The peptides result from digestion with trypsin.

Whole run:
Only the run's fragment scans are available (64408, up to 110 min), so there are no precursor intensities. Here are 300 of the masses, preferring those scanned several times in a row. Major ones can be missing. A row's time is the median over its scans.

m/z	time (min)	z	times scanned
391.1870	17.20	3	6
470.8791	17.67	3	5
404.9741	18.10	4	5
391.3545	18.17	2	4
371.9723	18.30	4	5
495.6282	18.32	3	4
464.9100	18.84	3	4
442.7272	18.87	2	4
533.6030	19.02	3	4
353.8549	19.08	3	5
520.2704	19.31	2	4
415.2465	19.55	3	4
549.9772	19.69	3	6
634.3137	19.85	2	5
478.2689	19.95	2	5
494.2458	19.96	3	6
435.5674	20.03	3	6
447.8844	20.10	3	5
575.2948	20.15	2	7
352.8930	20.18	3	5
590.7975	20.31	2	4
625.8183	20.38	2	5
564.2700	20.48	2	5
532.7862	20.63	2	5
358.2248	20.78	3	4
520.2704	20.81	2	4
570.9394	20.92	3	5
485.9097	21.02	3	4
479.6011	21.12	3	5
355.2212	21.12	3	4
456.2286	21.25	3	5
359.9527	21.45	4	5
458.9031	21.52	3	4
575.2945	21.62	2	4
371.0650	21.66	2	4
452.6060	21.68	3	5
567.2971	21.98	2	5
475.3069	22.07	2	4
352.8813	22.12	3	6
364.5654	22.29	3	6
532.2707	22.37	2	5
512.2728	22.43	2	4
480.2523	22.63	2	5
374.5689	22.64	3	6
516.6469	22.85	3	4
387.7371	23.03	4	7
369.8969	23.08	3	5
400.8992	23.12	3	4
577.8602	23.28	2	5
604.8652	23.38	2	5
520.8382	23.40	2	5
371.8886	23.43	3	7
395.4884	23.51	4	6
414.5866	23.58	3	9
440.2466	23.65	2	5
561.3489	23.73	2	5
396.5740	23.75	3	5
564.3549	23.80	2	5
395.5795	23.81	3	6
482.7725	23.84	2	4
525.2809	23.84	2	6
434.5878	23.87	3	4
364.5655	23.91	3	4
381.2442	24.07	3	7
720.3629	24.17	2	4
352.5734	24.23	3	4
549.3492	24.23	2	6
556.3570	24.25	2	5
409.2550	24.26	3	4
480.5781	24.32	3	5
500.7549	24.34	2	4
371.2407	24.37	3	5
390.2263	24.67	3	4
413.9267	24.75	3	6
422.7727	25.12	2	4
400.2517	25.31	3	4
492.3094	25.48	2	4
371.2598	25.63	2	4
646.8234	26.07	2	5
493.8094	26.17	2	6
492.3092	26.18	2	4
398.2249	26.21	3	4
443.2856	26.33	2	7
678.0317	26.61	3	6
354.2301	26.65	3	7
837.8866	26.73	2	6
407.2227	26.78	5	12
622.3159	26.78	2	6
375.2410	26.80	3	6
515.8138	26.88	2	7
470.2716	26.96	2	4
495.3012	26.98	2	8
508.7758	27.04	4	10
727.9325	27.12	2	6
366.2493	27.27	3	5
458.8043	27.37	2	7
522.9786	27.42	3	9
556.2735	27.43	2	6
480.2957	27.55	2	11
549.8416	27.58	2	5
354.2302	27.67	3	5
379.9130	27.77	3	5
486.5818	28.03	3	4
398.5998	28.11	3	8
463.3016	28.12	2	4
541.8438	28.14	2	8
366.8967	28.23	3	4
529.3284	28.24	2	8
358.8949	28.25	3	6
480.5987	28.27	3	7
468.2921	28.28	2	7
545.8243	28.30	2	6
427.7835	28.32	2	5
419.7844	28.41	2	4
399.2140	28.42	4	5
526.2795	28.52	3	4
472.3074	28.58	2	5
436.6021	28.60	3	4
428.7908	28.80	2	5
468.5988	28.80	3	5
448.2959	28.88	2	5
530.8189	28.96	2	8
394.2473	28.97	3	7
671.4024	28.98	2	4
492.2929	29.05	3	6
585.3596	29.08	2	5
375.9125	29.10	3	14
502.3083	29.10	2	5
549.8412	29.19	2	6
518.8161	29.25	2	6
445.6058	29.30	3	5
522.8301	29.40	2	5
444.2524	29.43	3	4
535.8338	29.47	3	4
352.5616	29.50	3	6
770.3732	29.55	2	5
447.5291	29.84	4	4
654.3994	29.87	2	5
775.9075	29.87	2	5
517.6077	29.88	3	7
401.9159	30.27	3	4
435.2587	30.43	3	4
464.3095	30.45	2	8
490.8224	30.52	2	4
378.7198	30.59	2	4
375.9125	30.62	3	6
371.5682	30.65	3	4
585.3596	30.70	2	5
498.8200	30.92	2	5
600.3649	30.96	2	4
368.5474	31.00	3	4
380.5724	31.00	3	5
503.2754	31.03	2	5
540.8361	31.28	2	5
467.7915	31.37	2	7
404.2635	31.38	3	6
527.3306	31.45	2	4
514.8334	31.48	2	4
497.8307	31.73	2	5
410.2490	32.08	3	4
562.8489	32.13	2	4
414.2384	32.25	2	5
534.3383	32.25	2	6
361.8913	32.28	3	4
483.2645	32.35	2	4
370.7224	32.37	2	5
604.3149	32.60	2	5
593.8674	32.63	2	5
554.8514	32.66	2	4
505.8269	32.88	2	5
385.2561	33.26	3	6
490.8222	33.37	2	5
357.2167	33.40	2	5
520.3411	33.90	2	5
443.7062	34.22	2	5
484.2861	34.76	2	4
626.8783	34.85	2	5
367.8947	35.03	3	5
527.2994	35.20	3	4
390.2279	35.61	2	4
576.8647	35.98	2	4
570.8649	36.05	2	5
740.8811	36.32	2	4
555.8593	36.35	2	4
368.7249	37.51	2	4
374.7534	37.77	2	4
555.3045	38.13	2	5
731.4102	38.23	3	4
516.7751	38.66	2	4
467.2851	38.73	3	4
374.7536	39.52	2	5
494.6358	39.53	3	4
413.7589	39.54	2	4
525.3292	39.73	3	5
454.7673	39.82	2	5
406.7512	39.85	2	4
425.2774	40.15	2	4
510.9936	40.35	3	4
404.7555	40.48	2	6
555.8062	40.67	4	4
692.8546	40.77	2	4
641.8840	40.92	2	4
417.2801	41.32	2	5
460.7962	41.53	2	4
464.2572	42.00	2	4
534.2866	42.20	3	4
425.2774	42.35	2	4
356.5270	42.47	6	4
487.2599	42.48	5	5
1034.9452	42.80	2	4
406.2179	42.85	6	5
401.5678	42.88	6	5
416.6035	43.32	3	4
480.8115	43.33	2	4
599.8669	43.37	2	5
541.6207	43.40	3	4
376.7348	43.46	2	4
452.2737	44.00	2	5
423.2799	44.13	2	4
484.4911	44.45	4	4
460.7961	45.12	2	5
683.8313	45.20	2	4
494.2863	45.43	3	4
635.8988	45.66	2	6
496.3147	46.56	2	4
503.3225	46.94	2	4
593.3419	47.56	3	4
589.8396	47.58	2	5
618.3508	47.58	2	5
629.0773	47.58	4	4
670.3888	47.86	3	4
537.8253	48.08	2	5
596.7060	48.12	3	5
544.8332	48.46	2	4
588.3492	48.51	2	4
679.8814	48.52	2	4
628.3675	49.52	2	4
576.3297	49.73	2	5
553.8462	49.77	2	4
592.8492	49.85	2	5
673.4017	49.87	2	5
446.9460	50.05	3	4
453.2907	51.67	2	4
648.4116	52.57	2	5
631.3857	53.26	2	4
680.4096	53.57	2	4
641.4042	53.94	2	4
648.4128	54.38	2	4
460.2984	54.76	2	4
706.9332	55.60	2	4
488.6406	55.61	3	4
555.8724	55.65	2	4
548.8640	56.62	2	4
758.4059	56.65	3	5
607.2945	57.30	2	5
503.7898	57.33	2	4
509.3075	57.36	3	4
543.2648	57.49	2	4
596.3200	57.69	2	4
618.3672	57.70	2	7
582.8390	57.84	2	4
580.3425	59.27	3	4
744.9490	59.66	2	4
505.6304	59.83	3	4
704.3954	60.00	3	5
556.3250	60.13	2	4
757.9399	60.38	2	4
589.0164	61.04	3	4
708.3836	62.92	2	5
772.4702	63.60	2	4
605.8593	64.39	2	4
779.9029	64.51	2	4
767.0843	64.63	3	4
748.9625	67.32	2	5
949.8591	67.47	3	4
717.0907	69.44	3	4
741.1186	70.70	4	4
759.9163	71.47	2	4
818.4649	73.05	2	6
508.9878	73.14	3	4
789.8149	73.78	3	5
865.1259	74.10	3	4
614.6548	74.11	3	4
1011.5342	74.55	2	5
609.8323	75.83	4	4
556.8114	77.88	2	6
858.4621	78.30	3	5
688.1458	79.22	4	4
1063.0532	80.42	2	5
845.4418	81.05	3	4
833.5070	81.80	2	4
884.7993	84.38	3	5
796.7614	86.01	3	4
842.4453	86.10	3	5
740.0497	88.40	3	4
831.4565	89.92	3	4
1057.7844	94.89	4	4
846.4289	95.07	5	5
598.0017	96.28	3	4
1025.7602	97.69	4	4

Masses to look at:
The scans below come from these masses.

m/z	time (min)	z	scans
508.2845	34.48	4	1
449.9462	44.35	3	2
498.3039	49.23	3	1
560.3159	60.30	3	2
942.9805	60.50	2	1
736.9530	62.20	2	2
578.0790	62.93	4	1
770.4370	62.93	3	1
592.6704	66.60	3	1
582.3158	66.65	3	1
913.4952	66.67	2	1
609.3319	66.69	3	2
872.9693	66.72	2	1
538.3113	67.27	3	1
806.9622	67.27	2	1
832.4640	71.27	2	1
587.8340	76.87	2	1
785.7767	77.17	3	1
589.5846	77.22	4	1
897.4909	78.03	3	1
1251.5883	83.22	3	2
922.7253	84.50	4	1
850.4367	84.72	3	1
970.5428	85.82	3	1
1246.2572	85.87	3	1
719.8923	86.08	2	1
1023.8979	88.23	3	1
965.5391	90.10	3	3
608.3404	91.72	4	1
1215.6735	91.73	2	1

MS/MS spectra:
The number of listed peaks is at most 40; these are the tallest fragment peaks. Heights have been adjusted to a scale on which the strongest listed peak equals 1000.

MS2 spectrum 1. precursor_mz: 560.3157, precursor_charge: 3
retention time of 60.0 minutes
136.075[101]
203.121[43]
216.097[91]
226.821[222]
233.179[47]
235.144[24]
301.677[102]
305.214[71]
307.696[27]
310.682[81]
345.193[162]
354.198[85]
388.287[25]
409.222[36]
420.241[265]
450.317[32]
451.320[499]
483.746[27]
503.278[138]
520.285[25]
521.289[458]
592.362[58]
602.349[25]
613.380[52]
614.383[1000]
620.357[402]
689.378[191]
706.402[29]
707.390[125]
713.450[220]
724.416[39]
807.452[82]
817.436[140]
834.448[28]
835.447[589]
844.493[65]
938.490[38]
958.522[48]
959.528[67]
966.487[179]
Peptide call: no confident match

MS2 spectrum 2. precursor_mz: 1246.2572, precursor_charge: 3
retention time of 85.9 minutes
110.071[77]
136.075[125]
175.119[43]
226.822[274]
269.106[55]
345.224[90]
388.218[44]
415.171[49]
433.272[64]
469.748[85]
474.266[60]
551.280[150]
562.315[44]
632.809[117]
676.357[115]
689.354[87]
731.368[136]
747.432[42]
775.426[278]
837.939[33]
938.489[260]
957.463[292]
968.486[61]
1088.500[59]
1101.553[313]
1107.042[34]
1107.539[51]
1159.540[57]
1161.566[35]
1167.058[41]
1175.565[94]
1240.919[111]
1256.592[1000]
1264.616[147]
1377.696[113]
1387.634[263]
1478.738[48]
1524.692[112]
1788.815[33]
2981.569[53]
Peptide call: (tmtpro)-QENVYYYITTLNENYHMPAMPEGAEEGIR, high
Identified fragments: 110.071 imm(H); 136.075 imm(Y); 175.119 y1; 269.106 internal HM; 345.224 y3; 415.171 internal NYH; 433.272 b1; 474.266 y4; 562.315 b2; 676.357 b3; 731.368 y7; 747.432 a4; 775.426 b4; 938.489 b5; 957.463 y9; 1088.500 y10; 1101.553 b6; 1159.540 y11; 1167.058 b16-NH3^2+; 1175.565 b16^2+; 1256.592 y12; 1264.616 b7; 1377.696 b8; 1387.634 y13; 1478.738 b9; 1524.692 y14

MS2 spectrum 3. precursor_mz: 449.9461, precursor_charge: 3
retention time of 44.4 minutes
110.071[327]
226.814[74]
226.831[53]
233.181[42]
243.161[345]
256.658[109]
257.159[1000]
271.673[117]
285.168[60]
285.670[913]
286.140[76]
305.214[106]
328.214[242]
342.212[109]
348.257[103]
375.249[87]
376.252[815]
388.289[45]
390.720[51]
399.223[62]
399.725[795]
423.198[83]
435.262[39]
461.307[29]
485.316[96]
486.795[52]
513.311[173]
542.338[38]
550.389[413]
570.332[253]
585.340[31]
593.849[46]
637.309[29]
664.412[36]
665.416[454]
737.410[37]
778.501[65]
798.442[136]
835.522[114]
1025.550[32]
Peptide call: (tmtpro)-AHGLDVK(tmtpro), high
Identified fragments: 110.071 imm(H); 257.159 b2^2+; 285.670 b3^2+; 286.140 internal GLD; 305.214 whole tag; 342.212 b4^2+; 348.257 a1; 376.252 b1; 390.720 b5-H2O^2+; 399.725 b5^2+; 423.198 internal HGLD; 485.316 a2; 486.795 y6^2+; 513.311 b2; 542.338 a3; 550.389 y2; 570.332 b3; 665.416 y3; 778.501 y4; 798.442 b5; 835.522 y5

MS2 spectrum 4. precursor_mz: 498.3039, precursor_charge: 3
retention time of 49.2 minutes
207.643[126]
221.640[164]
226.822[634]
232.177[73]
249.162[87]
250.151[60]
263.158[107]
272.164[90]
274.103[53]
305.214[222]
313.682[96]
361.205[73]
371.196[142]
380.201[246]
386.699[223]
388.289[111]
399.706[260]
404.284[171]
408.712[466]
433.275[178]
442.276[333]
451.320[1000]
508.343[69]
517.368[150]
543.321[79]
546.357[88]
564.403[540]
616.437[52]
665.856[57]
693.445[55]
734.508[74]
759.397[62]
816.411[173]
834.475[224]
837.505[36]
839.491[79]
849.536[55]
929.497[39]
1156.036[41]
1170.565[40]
Peptide call: (tmtpro)-HTTDGLLK(tmtpro), high
Identified fragments: 221.640 b1^2+; 263.158 b2-H2O^2+; 272.164 b2^2+; 274.103 internal TDG; 305.214 whole tag; 313.682 b3-H2O^2+; 371.196 b4-H2O^2+; 380.201 b4^2+; 399.706 b5-H2O^2+; 408.712 b5^2+; 442.276 b1; 451.320 y1; 543.321 b2; 564.403 y2; 734.508 y4; 759.397 b4; 816.411 b5; 849.536 y5; 929.497 b6

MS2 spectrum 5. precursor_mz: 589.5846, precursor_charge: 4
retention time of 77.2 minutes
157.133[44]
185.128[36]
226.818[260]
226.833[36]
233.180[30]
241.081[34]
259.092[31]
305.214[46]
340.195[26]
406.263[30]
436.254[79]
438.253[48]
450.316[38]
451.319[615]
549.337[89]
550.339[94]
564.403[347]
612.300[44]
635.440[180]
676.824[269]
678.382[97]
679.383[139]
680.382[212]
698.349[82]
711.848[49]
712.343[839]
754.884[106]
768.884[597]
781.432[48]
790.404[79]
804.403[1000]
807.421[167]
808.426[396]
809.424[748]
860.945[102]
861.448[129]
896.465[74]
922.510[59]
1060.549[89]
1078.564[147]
Peptide call: (tmtpro)-TMGDATRGEEAIALALK(tmtpro), high
Identified fragments: 157.133 internal AI-CO; 185.128 internal AI; 241.081 internal EE-H2O; 259.092 internal EE; 305.214 whole tag; 406.263 b1; 451.319 y1; 564.403 y2; 612.300 b9^2+; 635.440 y3; 676.824 b10^2+; 712.343 b11^2+; 768.884 b12^2+; 804.403 b13^2+; 860.945 b14^2+; 861.448 b14^2+ isotope; 896.465 b15^2+

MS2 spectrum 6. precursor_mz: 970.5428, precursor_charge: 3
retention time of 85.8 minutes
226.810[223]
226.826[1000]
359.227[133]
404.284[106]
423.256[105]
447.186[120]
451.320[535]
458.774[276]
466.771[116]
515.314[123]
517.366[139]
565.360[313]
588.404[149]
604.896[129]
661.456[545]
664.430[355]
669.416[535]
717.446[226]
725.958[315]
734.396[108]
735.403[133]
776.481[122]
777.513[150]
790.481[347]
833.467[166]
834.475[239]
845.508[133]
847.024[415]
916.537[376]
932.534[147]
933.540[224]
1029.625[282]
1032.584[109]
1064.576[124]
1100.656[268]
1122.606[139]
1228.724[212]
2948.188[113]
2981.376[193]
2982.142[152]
Peptide call: (tmtpro)-VLAEQALAQPTTDELM(ox)TLVNK(tmtpro), high
Identified fragments: 404.284 b1; 451.320 y1; 517.366 b2; 565.360 y2; 588.404 b3; 664.430 y3; 717.446 b4; 777.513 y4; 845.508 b5; 916.537 b6; 1029.625 b7; 1100.656 b8; 1228.724 b9

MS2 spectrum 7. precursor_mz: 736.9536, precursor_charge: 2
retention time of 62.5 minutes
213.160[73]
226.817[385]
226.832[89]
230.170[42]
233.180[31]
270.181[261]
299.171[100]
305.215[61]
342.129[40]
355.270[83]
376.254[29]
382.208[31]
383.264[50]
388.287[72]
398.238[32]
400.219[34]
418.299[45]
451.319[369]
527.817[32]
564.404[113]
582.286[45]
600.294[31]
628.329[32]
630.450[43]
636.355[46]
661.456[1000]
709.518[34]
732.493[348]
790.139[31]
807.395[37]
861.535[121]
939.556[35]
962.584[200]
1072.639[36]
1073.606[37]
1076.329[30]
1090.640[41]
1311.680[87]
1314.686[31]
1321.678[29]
Peptide call: IVGLQTEAPLK(tmtpro), high
Identified fragments: 213.160 b2; 270.181 b3; 299.171 internal GLQ; 305.215 whole tag; 355.270 a4; 383.264 b4; 398.238 internal VGLQ; 400.219 internal GLQT; 451.319 y1; 564.404 y2; 661.456 y3; 732.493 y4; 861.535 y5; 962.584 y6; 1072.639 y7-H2O; 1073.606 y7-NH3; 1090.640 y7

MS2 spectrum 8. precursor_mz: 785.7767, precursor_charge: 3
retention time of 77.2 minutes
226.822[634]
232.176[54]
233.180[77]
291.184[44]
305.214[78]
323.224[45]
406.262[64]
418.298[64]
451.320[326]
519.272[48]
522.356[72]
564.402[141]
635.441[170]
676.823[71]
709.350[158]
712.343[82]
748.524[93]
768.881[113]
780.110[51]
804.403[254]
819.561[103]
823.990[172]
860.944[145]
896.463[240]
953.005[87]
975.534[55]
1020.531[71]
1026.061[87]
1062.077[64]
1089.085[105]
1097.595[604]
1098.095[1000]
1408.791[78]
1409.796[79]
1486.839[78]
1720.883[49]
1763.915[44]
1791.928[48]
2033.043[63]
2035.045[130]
Same neutral mass as scan 5, in a different charge state and at about the same time. Recurring here: scan 5's b11^2+, b12^2+, b13^2+, b14^2+, b15^2+, y1, y2 and y3.
Peptide call: (tmtpro)-TMGDATRGEEAIALALK(tmtpro), high
Identified fragments: 305.214 whole tag; 406.262 b1; 451.320 y1; 519.272 b7^2+; 564.402 y2; 635.441 y3; 676.823 b10^2+; 709.350 b4; 712.343 b11^2+; 748.524 y4; 768.881 b12^2+; 804.403 b13^2+; 819.561 y5; 823.990 y13^2+; 860.944 b14^2+; 896.463 b15^2+; 953.005 b16^2+; 975.534 y16^2+; 1720.883 b14; 1763.915 a15; 1791.928 b15

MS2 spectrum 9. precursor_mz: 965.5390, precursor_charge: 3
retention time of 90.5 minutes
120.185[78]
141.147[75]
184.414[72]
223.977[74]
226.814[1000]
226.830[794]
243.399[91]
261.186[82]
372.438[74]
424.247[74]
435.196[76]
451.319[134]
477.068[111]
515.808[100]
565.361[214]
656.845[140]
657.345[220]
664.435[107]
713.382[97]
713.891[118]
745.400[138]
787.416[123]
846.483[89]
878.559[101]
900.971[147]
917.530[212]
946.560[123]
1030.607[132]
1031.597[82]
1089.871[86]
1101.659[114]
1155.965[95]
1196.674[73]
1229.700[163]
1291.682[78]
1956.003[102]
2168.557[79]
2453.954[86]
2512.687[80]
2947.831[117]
Relative to scan 6, this peptide measures about 15.01 Da lighter. Shared peaks include that scan's y1, y2 and y3.
Peptide call: (tmtpro)-VLAEQ(deam)ALAQPTTDELMTLVNK(tmtpro), fairly high
Identified fragments: 451.319 y1; 565.361 y2; 664.435 y3; 846.483 b5; 878.559 y5; 917.530 b6; 1030.607 b7; 1229.700 b9

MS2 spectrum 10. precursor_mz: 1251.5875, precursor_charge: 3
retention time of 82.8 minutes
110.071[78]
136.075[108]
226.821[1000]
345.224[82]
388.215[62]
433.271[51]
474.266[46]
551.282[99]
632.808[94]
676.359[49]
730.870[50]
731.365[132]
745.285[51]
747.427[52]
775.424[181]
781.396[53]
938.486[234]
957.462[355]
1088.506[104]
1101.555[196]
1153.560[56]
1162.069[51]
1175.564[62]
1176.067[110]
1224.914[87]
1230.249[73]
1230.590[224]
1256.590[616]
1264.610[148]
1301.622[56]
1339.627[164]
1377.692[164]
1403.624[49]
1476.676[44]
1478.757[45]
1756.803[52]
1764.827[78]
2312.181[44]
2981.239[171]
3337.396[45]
Compared with scan 2, this peptide measures about 15.99 Da heavier. Recurring here: that scan's b9, b16^2+, y3, y4, y7, y9, y10 and y12. Shifted by that mass: scan 2's y13 to 1403.624.
Peptide call: (tmtpro)-QENVYYYITTLNENYHM(ox)PAMPEGAEEGIR, high
Identified fragments: 110.071 imm(H); 136.075 imm(Y); 345.224 y3; 433.271 b1; 474.266 y4; 676.359 b3; 731.365 y7; 747.427 a4; 775.424 b4; 938.486 b5; 957.462 y9; 1088.506 y10; 1101.555 b6; 1175.564 b16^2+; 1176.067 b16^2+ isotope; 1230.249 p-CH4SO^3+; 1230.590 p-CH4SO^3+ isotope; 1256.590 y12; 1264.610 b7; 1339.627 y13-CH4SO; 1377.692 b8; 1403.624 y13; 1476.676 y14-CH4SO; 1478.757 b9

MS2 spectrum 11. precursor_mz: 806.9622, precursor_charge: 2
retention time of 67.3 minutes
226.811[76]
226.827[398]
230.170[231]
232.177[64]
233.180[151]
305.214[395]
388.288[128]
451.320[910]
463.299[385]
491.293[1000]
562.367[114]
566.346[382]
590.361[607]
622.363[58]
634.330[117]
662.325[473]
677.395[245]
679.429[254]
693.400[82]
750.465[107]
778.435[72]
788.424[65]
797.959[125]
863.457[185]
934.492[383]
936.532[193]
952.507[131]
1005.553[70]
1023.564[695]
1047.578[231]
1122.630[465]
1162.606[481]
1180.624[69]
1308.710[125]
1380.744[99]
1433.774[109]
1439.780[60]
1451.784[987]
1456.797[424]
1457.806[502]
Peptide call: (tmtpro)-WVSEGALDK(tmtpro), high
Identified fragments: 305.214 whole tag; 451.320 y1; 463.299 a1; 491.293 b1; 562.367 a2; 566.346 y2; 590.361 b2; 677.395 b3; 679.429 y3; 750.465 y4; 788.424 b4-H2O; 797.959 p-H2O^2+; 863.457 b5; 934.492 b6; 936.532 y6; 1005.553 y7-H2O; 1023.564 y7; 1047.578 b7; 1122.630 y8; 1162.606 b8

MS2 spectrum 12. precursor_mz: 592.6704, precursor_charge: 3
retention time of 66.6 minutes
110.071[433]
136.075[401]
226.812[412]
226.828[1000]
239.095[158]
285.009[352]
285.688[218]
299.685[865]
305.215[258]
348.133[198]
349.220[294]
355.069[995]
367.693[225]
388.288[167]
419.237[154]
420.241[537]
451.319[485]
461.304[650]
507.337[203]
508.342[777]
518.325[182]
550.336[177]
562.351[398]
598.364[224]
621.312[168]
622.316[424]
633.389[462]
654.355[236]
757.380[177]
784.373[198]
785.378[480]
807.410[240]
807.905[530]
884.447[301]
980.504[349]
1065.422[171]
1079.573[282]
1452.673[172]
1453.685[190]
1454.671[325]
Peptide call: (tmtpro)-GVHVVTVN(deam)DYLVR, low
Identified fragments: 110.071 imm(H); 136.075 imm(Y); 299.685 b3^2+; 305.215 whole tag; 349.220 b4^2+; 461.304 b2; 550.336 y4; 598.364 b3; 980.504 y8; 1079.573 y9

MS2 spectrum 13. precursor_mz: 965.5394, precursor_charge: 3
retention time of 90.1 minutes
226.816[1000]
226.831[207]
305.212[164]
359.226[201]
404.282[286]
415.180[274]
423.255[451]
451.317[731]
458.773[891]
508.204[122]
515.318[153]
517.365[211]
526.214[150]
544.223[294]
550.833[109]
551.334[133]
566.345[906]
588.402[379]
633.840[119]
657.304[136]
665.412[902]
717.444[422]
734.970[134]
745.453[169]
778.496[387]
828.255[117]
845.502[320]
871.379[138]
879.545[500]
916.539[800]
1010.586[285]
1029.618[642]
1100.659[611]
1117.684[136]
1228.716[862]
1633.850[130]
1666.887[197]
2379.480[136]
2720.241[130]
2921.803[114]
Against scan 6, the neutral mass is about 15.01 Da lighter. The peaks in common include that scan's b3, b4, b5, b6, b7, b8, b9 and y1.
Peptide call: (tmtpro)-VLAEQALAQPTTDELMTLVN(deam)K(tmtpro), high
Identified fragments: 305.212 whole tag; 404.282 b1; 415.180 internal PTTD; 451.317 y1; 517.365 b2; 544.223 internal PTTDE; 566.345 y2; 588.402 b3; 657.304 internal PTTDEL; 665.412 y3; 717.444 b4; 778.496 y4; 845.502 b5; 879.545 y5; 916.539 b6; 1010.586 y6; 1029.618 b7; 1100.659 b8; 1228.716 b9; 1666.887 y12

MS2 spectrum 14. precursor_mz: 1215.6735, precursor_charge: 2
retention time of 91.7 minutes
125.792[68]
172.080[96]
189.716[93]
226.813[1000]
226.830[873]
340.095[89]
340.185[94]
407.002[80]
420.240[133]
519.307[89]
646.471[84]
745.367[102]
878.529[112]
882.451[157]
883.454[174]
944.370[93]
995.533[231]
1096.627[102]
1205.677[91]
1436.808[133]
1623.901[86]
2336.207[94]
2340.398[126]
Peptide call: (tmtpro)-DVFSELPLEFAVEAQK(tmtpro), fairly high
Identified fragments: 340.185 internal ELP; 420.240 b1; 519.307 b2; 878.529 y5; 882.451 b5; 883.454 b5 isotope; 995.533 b6; 1096.627 y7; 1205.677 b8

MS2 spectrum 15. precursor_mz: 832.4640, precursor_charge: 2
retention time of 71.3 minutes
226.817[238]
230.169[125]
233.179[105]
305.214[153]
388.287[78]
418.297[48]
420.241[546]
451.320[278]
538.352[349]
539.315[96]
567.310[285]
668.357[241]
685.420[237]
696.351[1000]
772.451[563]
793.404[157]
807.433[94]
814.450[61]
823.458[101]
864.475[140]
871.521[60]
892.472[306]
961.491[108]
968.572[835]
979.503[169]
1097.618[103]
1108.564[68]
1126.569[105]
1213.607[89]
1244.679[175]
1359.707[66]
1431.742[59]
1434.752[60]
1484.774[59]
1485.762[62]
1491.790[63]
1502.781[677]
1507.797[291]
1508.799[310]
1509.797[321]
Peptide call: (tmtpro)-DFEPVSFSK(tmtpro), high
Identified fragments: 305.214 whole tag; 420.241 b1; 451.320 y1; 538.352 y2; 539.315 a2; 567.310 b2; 668.357 a3; 685.420 y3; 696.351 b3; 772.451 y4; 793.404 b4; 823.458 p-H2O^2+; 864.475 a5; 871.521 y5; 892.472 b5; 961.491 b6-H2O; 968.572 y6; 979.503 b6; 1097.618 y7; 1108.564 b7-H2O; 1126.569 b7; 1213.607 b8; 1244.679 y8

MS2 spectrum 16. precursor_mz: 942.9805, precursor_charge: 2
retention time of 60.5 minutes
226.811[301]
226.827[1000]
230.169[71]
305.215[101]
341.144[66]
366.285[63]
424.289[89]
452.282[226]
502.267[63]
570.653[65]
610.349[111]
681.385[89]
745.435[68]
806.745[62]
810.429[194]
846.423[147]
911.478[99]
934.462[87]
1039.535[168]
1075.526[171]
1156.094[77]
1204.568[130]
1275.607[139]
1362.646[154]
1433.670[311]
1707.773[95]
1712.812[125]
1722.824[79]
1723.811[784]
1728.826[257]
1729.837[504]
Peptide call: (tmtpro)-FASAETQWASQQAR, high
Identified fragments: 305.215 whole tag; 424.289 a1; 452.282 b1; 502.267 y4; 610.349 b3; 681.385 b4; 810.429 b5; 846.423 y7; 911.478 b6; 934.462 p-NH3^2+; 1039.535 b7; 1075.526 y9; 1204.568 y10; 1275.607 y11; 1362.646 y12; 1433.670 y13

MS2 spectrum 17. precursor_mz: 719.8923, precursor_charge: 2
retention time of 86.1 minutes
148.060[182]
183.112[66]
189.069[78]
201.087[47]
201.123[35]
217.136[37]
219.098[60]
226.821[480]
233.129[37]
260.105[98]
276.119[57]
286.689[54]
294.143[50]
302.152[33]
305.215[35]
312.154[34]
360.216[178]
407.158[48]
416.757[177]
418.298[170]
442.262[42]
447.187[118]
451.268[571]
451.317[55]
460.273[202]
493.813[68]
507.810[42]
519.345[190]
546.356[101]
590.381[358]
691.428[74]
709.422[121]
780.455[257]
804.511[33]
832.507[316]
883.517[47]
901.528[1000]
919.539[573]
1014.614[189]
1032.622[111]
Peptide call: (tmtpro)-LTAELSLMGAE, high
Identified fragments: 148.060 y1; 183.112 internal LS-H2O; 189.069 internal MG; 201.087 y2-H2O; 201.123 internal LS; 219.098 y2; 260.105 internal MGA; 276.119 y3; 302.152 internal LMG; 305.215 whole tag; 407.158 y4; 418.298 b1; 519.345 b2; 590.381 b3; 804.511 a5; 832.507 b5; 901.528 b6-H2O; 919.539 b6; 1014.614 b7-H2O; 1032.622 b7

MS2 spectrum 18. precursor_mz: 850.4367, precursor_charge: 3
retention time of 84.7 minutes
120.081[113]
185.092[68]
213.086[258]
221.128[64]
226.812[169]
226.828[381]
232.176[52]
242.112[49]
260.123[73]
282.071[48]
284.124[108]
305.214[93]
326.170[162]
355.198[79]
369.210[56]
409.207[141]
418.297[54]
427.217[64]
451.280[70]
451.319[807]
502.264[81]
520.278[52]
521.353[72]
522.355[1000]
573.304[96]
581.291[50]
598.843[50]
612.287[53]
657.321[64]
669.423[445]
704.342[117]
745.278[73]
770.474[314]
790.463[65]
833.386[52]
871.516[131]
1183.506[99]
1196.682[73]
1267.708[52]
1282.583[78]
Peptide call: TGTLFAMEQM(ox)GVAPDLTTFAK(tmtpro), fairly high
Identified fragments: 120.081 imm(F); 185.092 internal PD-CO; 213.086 internal PD; 242.112 b3-H2O; 260.123 b3; 284.124 internal APD; 305.214 whole tag; 326.170 internal PDL; 355.198 b4-H2O; 427.217 internal PDLT; 451.319 y1; 502.264 b5-H2O; 520.278 b5; 522.355 y2; 573.304 b6-H2O; 598.843 y8^2+; 669.423 y3; 704.342 b7-H2O; 770.474 y4; 833.386 b8-H2O; 871.516 y5; 1183.506 b11; 1196.682 y8; 1267.708 y9; 1282.583 b12

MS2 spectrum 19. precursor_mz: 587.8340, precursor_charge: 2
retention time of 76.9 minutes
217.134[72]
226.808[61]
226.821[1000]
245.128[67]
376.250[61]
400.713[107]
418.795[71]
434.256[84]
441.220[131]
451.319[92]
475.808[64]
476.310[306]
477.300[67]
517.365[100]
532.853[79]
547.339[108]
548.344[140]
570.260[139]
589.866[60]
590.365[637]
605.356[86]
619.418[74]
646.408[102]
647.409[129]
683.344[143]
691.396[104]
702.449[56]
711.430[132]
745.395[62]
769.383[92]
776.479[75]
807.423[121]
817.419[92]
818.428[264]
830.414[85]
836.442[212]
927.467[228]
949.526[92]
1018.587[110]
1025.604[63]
Peptide call: none found

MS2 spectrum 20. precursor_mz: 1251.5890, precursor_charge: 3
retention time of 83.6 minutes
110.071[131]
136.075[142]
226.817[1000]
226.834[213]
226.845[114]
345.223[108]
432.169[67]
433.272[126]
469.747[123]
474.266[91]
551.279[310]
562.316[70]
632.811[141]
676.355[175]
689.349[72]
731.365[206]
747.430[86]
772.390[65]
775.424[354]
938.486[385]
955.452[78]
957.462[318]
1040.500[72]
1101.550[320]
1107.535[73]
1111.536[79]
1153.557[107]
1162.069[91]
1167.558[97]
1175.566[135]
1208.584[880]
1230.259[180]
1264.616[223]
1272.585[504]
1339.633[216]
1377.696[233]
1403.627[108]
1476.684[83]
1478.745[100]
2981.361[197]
Same precursor as scan 10. A modification may sit on another residue here, which would move the fragments between the two sites. Recurring here: that scan's b8, b9, b16^2+, y3, y4, y7, y9 and y13.
Peptide call: (tmtpro)-QENVYYYITTLNENYHMPAM(ox)PEGAEEGIR, high
Identified fragments: 110.071 imm(H); 136.075 imm(Y); 345.223 y3; 432.169 internal YHM; 433.272 b1; 474.266 y4; 562.316 b2; 676.355 b3; 731.365 y7; 747.430 a4; 775.424 b4; 938.486 b5; 957.462 y9; 1040.500 y10-CH4SO; 1101.550 b6; 1111.536 y11-CH4SO; 1175.566 b16^2+; 1208.584 y12-CH4SO; 1230.259 p-CH4SO^3+; 1264.616 b7; 1272.585 y12; 1339.633 y13-CH4SO; 1377.696 b8; 1403.627 y13; 1476.684 y14-CH4SO; 1478.745 b9

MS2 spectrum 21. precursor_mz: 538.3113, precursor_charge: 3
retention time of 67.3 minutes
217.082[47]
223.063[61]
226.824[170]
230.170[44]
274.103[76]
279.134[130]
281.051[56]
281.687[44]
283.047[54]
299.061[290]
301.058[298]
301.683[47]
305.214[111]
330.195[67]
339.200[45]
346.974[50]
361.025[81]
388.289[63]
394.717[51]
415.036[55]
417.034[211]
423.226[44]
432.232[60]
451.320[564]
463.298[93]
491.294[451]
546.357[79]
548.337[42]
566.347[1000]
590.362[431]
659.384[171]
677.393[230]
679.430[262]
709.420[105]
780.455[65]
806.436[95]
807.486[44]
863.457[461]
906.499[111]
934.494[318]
Same neutral mass as scan 11, in a different charge state and at about the same time. The peaks in common include that scan's b1, b2, b3, b5, b6, y1, y2 and y3.
Peptide call: (tmtpro)-WVSEGALDK(tmtpro), high
Identified fragments: 217.082 internal SE; 274.103 internal SEG; 305.214 whole tag; 451.320 y1; 463.298 a1; 491.294 b1; 548.337 y2-H2O; 566.347 y2; 590.362 b2; 659.384 b3-H2O; 677.393 b3; 679.430 y3; 806.436 b4; 807.486 y5; 863.457 b5; 906.499 a6; 934.494 b6

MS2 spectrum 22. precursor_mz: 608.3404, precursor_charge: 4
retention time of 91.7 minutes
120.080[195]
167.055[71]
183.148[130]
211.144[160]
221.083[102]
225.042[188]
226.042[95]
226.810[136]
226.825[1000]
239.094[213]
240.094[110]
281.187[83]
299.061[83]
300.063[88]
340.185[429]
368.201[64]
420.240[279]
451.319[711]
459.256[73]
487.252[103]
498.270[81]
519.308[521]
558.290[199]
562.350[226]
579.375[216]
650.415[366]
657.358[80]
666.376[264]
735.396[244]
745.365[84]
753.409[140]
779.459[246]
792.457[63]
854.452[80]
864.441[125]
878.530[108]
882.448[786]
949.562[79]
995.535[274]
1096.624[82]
Same neutral mass as scan 14, in a different charge state and at about the same time. Shared peaks include that scan's b1, b2, b5, b6, y5 and y7.
Peptide call: (tmtpro)-DVFSELPLEFAVEAQK(tmtpro), high
Identified fragments: 120.080 imm(F); 183.148 internal LP-CO; 211.144 internal LP; 340.185 internal ELP; 420.240 b1; 451.319 y1; 487.252 internal PLEF; 519.308 b2; 558.290 internal PLEFA; 562.350 y2-NH3; 579.375 y2; 650.415 y3; 657.358 internal PLEFAV; 666.376 b3; 735.396 b4-H2O; 753.409 b4; 779.459 y4; 854.452 a5; 864.441 b5-H2O; 878.530 y5; 882.448 b5; 949.562 y6; 995.535 b6; 1096.624 y7

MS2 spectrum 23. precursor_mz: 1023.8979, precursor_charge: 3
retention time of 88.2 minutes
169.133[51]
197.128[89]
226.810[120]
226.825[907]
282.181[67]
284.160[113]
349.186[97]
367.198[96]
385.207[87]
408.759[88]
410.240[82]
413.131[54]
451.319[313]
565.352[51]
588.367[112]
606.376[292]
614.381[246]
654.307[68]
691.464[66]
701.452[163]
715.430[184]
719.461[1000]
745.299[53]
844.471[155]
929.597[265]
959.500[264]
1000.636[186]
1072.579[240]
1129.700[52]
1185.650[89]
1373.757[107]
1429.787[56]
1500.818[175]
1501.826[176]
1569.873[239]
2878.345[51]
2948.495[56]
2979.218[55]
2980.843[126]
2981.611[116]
Peptide call: (tmtpro)-SLTIPIAQEDGAPVSTILDETYK(tmtpro), high
Identified fragments: 169.133 internal PV-CO; 197.128 internal PV; 282.181 internal PIA; 284.160 internal PVS; 385.207 internal PVST; 410.240 internal PIAQ; 451.319 y1; 588.367 b3-H2O; 606.376 b3; 614.381 y2; 654.307 internal PIAQED; 691.464 a4; 701.452 b4-H2O; 715.430 y3; 719.461 b4; 844.471 y4; 929.597 b6; 959.500 y5; 1000.636 b7; 1072.579 y6; 1373.757 y9; 1429.787 b11; 1500.818 b12; 1501.826 b12 isotope; 1569.873 y11

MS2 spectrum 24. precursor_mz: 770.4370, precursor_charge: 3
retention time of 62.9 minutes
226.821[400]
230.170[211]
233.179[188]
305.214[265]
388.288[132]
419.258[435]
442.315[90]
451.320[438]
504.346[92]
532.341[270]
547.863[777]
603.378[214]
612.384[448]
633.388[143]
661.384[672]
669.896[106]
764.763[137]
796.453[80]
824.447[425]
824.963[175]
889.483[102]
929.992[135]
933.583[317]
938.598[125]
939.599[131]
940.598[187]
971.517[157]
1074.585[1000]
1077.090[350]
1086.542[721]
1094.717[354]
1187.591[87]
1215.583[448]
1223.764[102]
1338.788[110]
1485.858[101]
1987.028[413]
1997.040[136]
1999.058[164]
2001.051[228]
Peptide call: (tmtpro)-NLEYFDEPNK(tmtpro)K(tmtpro), high
Identified fragments: 305.214 whole tag; 419.258 b1; 442.315 y2^2+; 451.320 y1; 504.346 a2; 532.341 b2; 547.863 y4^2+; 603.378 y5-H2O^2+; 612.384 y5^2+; 633.388 a3; 661.384 b3; 669.896 y6^2+; 764.763 p-NH3^3+; 796.453 a4; 824.447 b4; 824.963 y8^2+; 889.483 y9^2+; 929.992 b10^2+; 971.517 b5; 1086.542 b6; 1094.717 y4; 1187.591 a7; 1215.583 b7; 1223.764 y5; 1338.788 y6; 1485.858 y7

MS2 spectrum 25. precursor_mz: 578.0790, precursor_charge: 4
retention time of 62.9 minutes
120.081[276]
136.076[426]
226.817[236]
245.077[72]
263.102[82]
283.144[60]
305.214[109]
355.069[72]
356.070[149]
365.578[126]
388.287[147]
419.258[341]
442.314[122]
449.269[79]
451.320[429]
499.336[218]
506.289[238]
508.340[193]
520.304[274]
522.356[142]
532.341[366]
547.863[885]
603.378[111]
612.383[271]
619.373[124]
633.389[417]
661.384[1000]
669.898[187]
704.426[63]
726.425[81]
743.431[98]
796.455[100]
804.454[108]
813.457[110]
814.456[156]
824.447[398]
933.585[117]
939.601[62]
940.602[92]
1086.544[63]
The same neutral mass as scan 24, in a different charge state and at about the same time. The peaks in common include that scan's b3, b4, b6, y1, y2^2+, y4^2+, y5^2+ and y6^2+.
Peptide call: (tmtpro)-NLEYFDEPNK(tmtpro)K(tmtpro), high
Identified fragments: 120.081 imm(F); 136.076 imm(Y); 245.077 internal DE; 263.102 internal FD; 305.214 whole tag; 365.578 y4^3+; 419.258 b1; 442.314 y2^2+; 451.320 y1; 499.336 y3^2+; 532.341 b2; 547.863 y4^2+; 603.378 y5-H2O^2+; 612.383 y5^2+; 633.389 a3; 661.384 b3; 669.898 y6^2+; 743.431 y7^2+; 796.455 a4; 824.447 b4; 1086.544 b6
Looks chimeric with: (tmtpro)-NSIGQLSNPVQIR, 3+, precursor 577.33. Ions: 506.289 b2; 619.373 b3; 726.425 y6; 804.454 b5; 813.457 y7

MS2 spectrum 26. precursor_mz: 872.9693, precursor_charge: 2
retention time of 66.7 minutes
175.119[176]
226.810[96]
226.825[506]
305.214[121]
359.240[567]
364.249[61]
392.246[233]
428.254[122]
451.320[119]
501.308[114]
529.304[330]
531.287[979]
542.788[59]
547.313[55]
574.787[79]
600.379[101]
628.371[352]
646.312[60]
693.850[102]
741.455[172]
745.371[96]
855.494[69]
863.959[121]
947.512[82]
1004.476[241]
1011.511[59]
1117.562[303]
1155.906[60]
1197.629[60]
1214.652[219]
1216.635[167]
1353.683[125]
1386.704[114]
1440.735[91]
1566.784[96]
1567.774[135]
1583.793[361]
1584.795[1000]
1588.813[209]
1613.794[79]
Peptide call: (tmtpro)-SHVINMLDGDALR, high
Identified fragments: 175.119 y1; 305.214 whole tag; 359.240 y3; 364.249 a1; 392.246 b1; 501.308 a2; 529.304 b2; 531.287 y5; 600.379 a3; 628.371 b3; 646.312 y6; 693.850 b10^2+; 741.455 b4; 855.494 b5; 863.959 p-H2O^2+; 1004.476 y9; 1117.562 y10; 1197.629 b8-NH3; 1214.652 b8; 1216.635 y11; 1353.683 y12; 1386.704 b10

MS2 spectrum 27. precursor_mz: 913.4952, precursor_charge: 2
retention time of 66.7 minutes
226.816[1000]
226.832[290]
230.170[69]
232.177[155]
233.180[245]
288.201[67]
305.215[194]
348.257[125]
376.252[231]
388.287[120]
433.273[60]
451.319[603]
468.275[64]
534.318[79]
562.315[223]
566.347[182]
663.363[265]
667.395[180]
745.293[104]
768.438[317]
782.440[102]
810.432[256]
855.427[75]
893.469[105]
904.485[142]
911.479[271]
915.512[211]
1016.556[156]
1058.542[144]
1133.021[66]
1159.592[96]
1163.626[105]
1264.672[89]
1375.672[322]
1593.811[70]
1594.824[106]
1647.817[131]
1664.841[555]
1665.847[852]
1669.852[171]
Peptide call: (tmtpro)-AGQ(deam)TFTFTTDK(tmtpro), high
Identified fragments: 305.215 whole tag; 348.257 a1; 376.252 b1; 433.273 b2; 451.319 y1; 534.318 a3; 562.315 b3; 566.347 y2; 663.363 b4; 667.395 y3; 768.438 y4; 782.440 a5; 810.432 b5; 893.469 b6-H2O; 904.485 p-H2O^2+; 911.479 b6; 915.512 y5; 1016.556 y6; 1058.542 b7; 1159.592 b8; 1163.626 y7; 1264.672 y8; 1375.672 b10

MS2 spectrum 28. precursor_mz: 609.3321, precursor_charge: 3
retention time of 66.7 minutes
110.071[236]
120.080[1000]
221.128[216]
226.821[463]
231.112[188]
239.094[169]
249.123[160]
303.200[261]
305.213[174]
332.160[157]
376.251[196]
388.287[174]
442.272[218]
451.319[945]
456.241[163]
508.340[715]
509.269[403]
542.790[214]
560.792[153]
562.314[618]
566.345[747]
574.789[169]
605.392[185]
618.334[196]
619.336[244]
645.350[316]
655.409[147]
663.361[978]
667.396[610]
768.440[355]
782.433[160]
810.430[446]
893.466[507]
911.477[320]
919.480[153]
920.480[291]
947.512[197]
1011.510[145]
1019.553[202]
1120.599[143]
Same neutral mass as scan 27, in a different charge state and at about the same time. Shared peaks include that scan's b3, b4, b5, b6, y1, y2, y3 and y4.
Peptide call: (tmtpro)-AGQ(deam)TFTFTTDK(tmtpro), high
Identified fragments: 120.080 imm(F); 221.128 internal TF-CO; 231.112 internal TF-H2O; 249.123 internal TF; 305.213 whole tag; 376.251 b1; 451.319 y1; 562.314 b3; 566.345 y2; 645.350 b4-H2O; 663.361 b4; 667.396 y3; 768.440 y4; 782.433 a5; 810.430 b5; 893.466 b6-H2O; 911.477 b6

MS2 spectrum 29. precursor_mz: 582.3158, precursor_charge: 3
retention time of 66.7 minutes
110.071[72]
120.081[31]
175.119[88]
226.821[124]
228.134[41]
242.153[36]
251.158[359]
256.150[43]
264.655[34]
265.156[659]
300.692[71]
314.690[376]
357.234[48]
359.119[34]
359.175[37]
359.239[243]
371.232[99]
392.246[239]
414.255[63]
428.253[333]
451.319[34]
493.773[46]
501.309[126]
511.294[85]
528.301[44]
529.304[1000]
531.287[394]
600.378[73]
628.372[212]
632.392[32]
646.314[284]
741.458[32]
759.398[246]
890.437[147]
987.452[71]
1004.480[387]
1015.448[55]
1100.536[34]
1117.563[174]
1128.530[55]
The same neutral mass as scan 26, at another charge and at about the same time. Recurring here: that scan's b3, b4, y1, y3, y5, y6, y9 and y10.
Peptide call: (tmtpro)-SHVINMLDGDALR, high
Identified fragments: 110.071 imm(H); 175.119 y1; 228.134 internal IN; 256.150 b2-H2O^2+; 265.156 b2^2+; 314.690 b3^2+; 359.119 internal DGDA; 359.175 internal INM; 359.239 y3; 371.232 b4^2+; 392.246 b1; 428.253 b5^2+; 493.773 b6^2+; 501.309 a2; 511.294 b2-H2O; 529.304 b2; 531.287 y5; 600.378 a3; 628.372 b3; 646.314 y6; 741.458 b4; 759.398 y7; 890.437 y8; 987.452 y9-NH3; 1004.480 y9; 1100.536 y10-NH3; 1117.563 y10

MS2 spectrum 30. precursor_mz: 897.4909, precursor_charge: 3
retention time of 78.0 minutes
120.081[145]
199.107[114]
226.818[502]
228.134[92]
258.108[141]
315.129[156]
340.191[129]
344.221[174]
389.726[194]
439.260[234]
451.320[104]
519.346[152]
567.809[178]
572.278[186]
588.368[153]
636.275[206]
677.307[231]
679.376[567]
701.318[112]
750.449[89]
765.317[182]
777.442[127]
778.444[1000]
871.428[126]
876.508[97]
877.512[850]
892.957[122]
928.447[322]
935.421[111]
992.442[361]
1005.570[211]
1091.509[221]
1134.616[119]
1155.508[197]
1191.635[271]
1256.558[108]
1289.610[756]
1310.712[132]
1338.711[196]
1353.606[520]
Peptide call: (tmtpro)-RNEFIIGVAYDSDIDQVK(tmtpro), low
Identified fragments: 120.081 imm(F); 451.320 y1; 892.957 b13^2+

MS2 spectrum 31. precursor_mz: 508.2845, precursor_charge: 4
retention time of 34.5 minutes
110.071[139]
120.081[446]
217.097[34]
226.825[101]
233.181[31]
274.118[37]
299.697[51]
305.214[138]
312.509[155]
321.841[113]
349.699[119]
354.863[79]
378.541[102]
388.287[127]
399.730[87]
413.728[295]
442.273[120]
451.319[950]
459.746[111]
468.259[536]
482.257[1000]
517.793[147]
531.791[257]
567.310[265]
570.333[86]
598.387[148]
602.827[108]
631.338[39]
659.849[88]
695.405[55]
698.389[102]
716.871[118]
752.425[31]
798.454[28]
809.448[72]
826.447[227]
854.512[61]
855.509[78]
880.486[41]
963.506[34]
Peptide call: (tmtpro)-HQQQHVAAGGNFK(tmtpro), high
Identified fragments: 110.071 imm(H); 120.081 imm(F); 299.697 y2^2+; 305.214 whole tag; 321.841 b5^3+; 349.699 b3^2+; 354.863 b6^3+; 378.541 b7^3+; 413.728 b4^2+; 442.273 b1; 451.319 y1; 482.257 b5^2+; 531.791 b6^2+; 567.310 b7^2+; 570.333 b2; 598.387 y2; 602.827 b8^2+; 631.338 b9^2+; 659.849 b10^2+; 695.405 y3-NH3; 698.389 b3; 716.871 b11^2+; 752.425 y4-NH3; 798.454 a4; 809.448 y5-NH3; 826.447 b4; 880.486 y6-NH3; 963.506 b5

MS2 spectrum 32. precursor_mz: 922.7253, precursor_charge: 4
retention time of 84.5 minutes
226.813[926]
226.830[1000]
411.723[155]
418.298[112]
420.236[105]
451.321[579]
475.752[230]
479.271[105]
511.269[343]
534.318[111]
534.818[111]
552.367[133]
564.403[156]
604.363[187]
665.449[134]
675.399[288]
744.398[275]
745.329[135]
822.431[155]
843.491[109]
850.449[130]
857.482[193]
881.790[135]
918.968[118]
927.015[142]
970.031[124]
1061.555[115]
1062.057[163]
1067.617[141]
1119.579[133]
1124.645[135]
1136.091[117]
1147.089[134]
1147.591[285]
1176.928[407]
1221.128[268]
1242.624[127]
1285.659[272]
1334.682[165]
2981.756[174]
Peptide call: (tmtpro)-LGEAM(ox)QAVQFGNPAERNDIAMGPLINAAALER, fairly high
Identified fragments: 418.298 b1; 420.236 y8-H2O^2+; 534.318 y10^2+; 534.818 y10^2+ isotope; 604.363 b3; 675.399 b4; 744.398 y7; 822.431 b5; 857.482 y8; 1061.555 y20^2+; 1062.057 y20^2+ isotope; 1067.617 y10; 1124.645 y11; 1147.089 y22^2+; 1147.591 y22^2+ isotope

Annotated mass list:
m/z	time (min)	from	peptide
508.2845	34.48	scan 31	(tmtpro)-HQQQHVAAGGNFK(tmtpro)
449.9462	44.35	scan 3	(tmtpro)-AHGLDVK(tmtpro)
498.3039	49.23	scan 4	(tmtpro)-HTTDGLLK(tmtpro)
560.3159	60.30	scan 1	no label
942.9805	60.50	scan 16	(tmtpro)-FASAETQWASQQAR
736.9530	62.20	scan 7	IVGLQTEAPLK(tmtpro)
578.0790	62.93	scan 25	(tmtpro)-NLEYFDEPNK(tmtpro)K(tmtpro)
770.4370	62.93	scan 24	(tmtpro)-NLEYFDEPNK(tmtpro)K(tmtpro)
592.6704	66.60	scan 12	(tmtpro)-GVHVVTVN(deam)DYLVR (uncertain)
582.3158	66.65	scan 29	(tmtpro)-SHVINMLDGDALR
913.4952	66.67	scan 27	(tmtpro)-AGQ(deam)TFTFTTDK(tmtpro)
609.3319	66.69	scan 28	(tmtpro)-AGQ(deam)TFTFTTDK(tmtpro)
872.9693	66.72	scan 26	(tmtpro)-SHVINMLDGDALR
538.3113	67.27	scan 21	(tmtpro)-WVSEGALDK(tmtpro)
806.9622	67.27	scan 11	(tmtpro)-WVSEGALDK(tmtpro)
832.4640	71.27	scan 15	(tmtpro)-DFEPVSFSK(tmtpro)
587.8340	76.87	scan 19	no label
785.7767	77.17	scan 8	(tmtpro)-TMGDATRGEEAIALALK(tmtpro)
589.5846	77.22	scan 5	(tmtpro)-TMGDATRGEEAIALALK(tmtpro)
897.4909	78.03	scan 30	(tmtpro)-RNEFIIGVAYDSDIDQVK(tmtpro) (uncertain)
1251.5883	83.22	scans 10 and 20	(tmtpro)-QENVYYYITTLNENYHM(ox)PAMPEGAEEGIR
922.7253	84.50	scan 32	(tmtpro)-LGEAM(ox)QAVQFGNPAERNDIAMGPLINAAALER
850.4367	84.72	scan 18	TGTLFAMEQM(ox)GVAPDLTTFAK(tmtpro)
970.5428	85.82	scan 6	(tmtpro)-VLAEQALAQPTTDELM(ox)TLVNK(tmtpro)
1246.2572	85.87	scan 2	(tmtpro)-QENVYYYITTLNENYHMPAMPEGAEEGIR
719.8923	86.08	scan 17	(tmtpro)-LTAELSLMGAE
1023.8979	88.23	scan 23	(tmtpro)-SLTIPIAQEDGAPVSTILDETYK(tmtpro)
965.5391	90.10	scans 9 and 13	(tmtpro)-VLAEQALAQPTTDELMTLVN(deam)K(tmtpro)
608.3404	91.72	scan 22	(tmtpro)-DVFSELPLEFAVEAQK(tmtpro)
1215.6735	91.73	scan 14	(tmtpro)-DVFSELPLEFAVEAQK(tmtpro)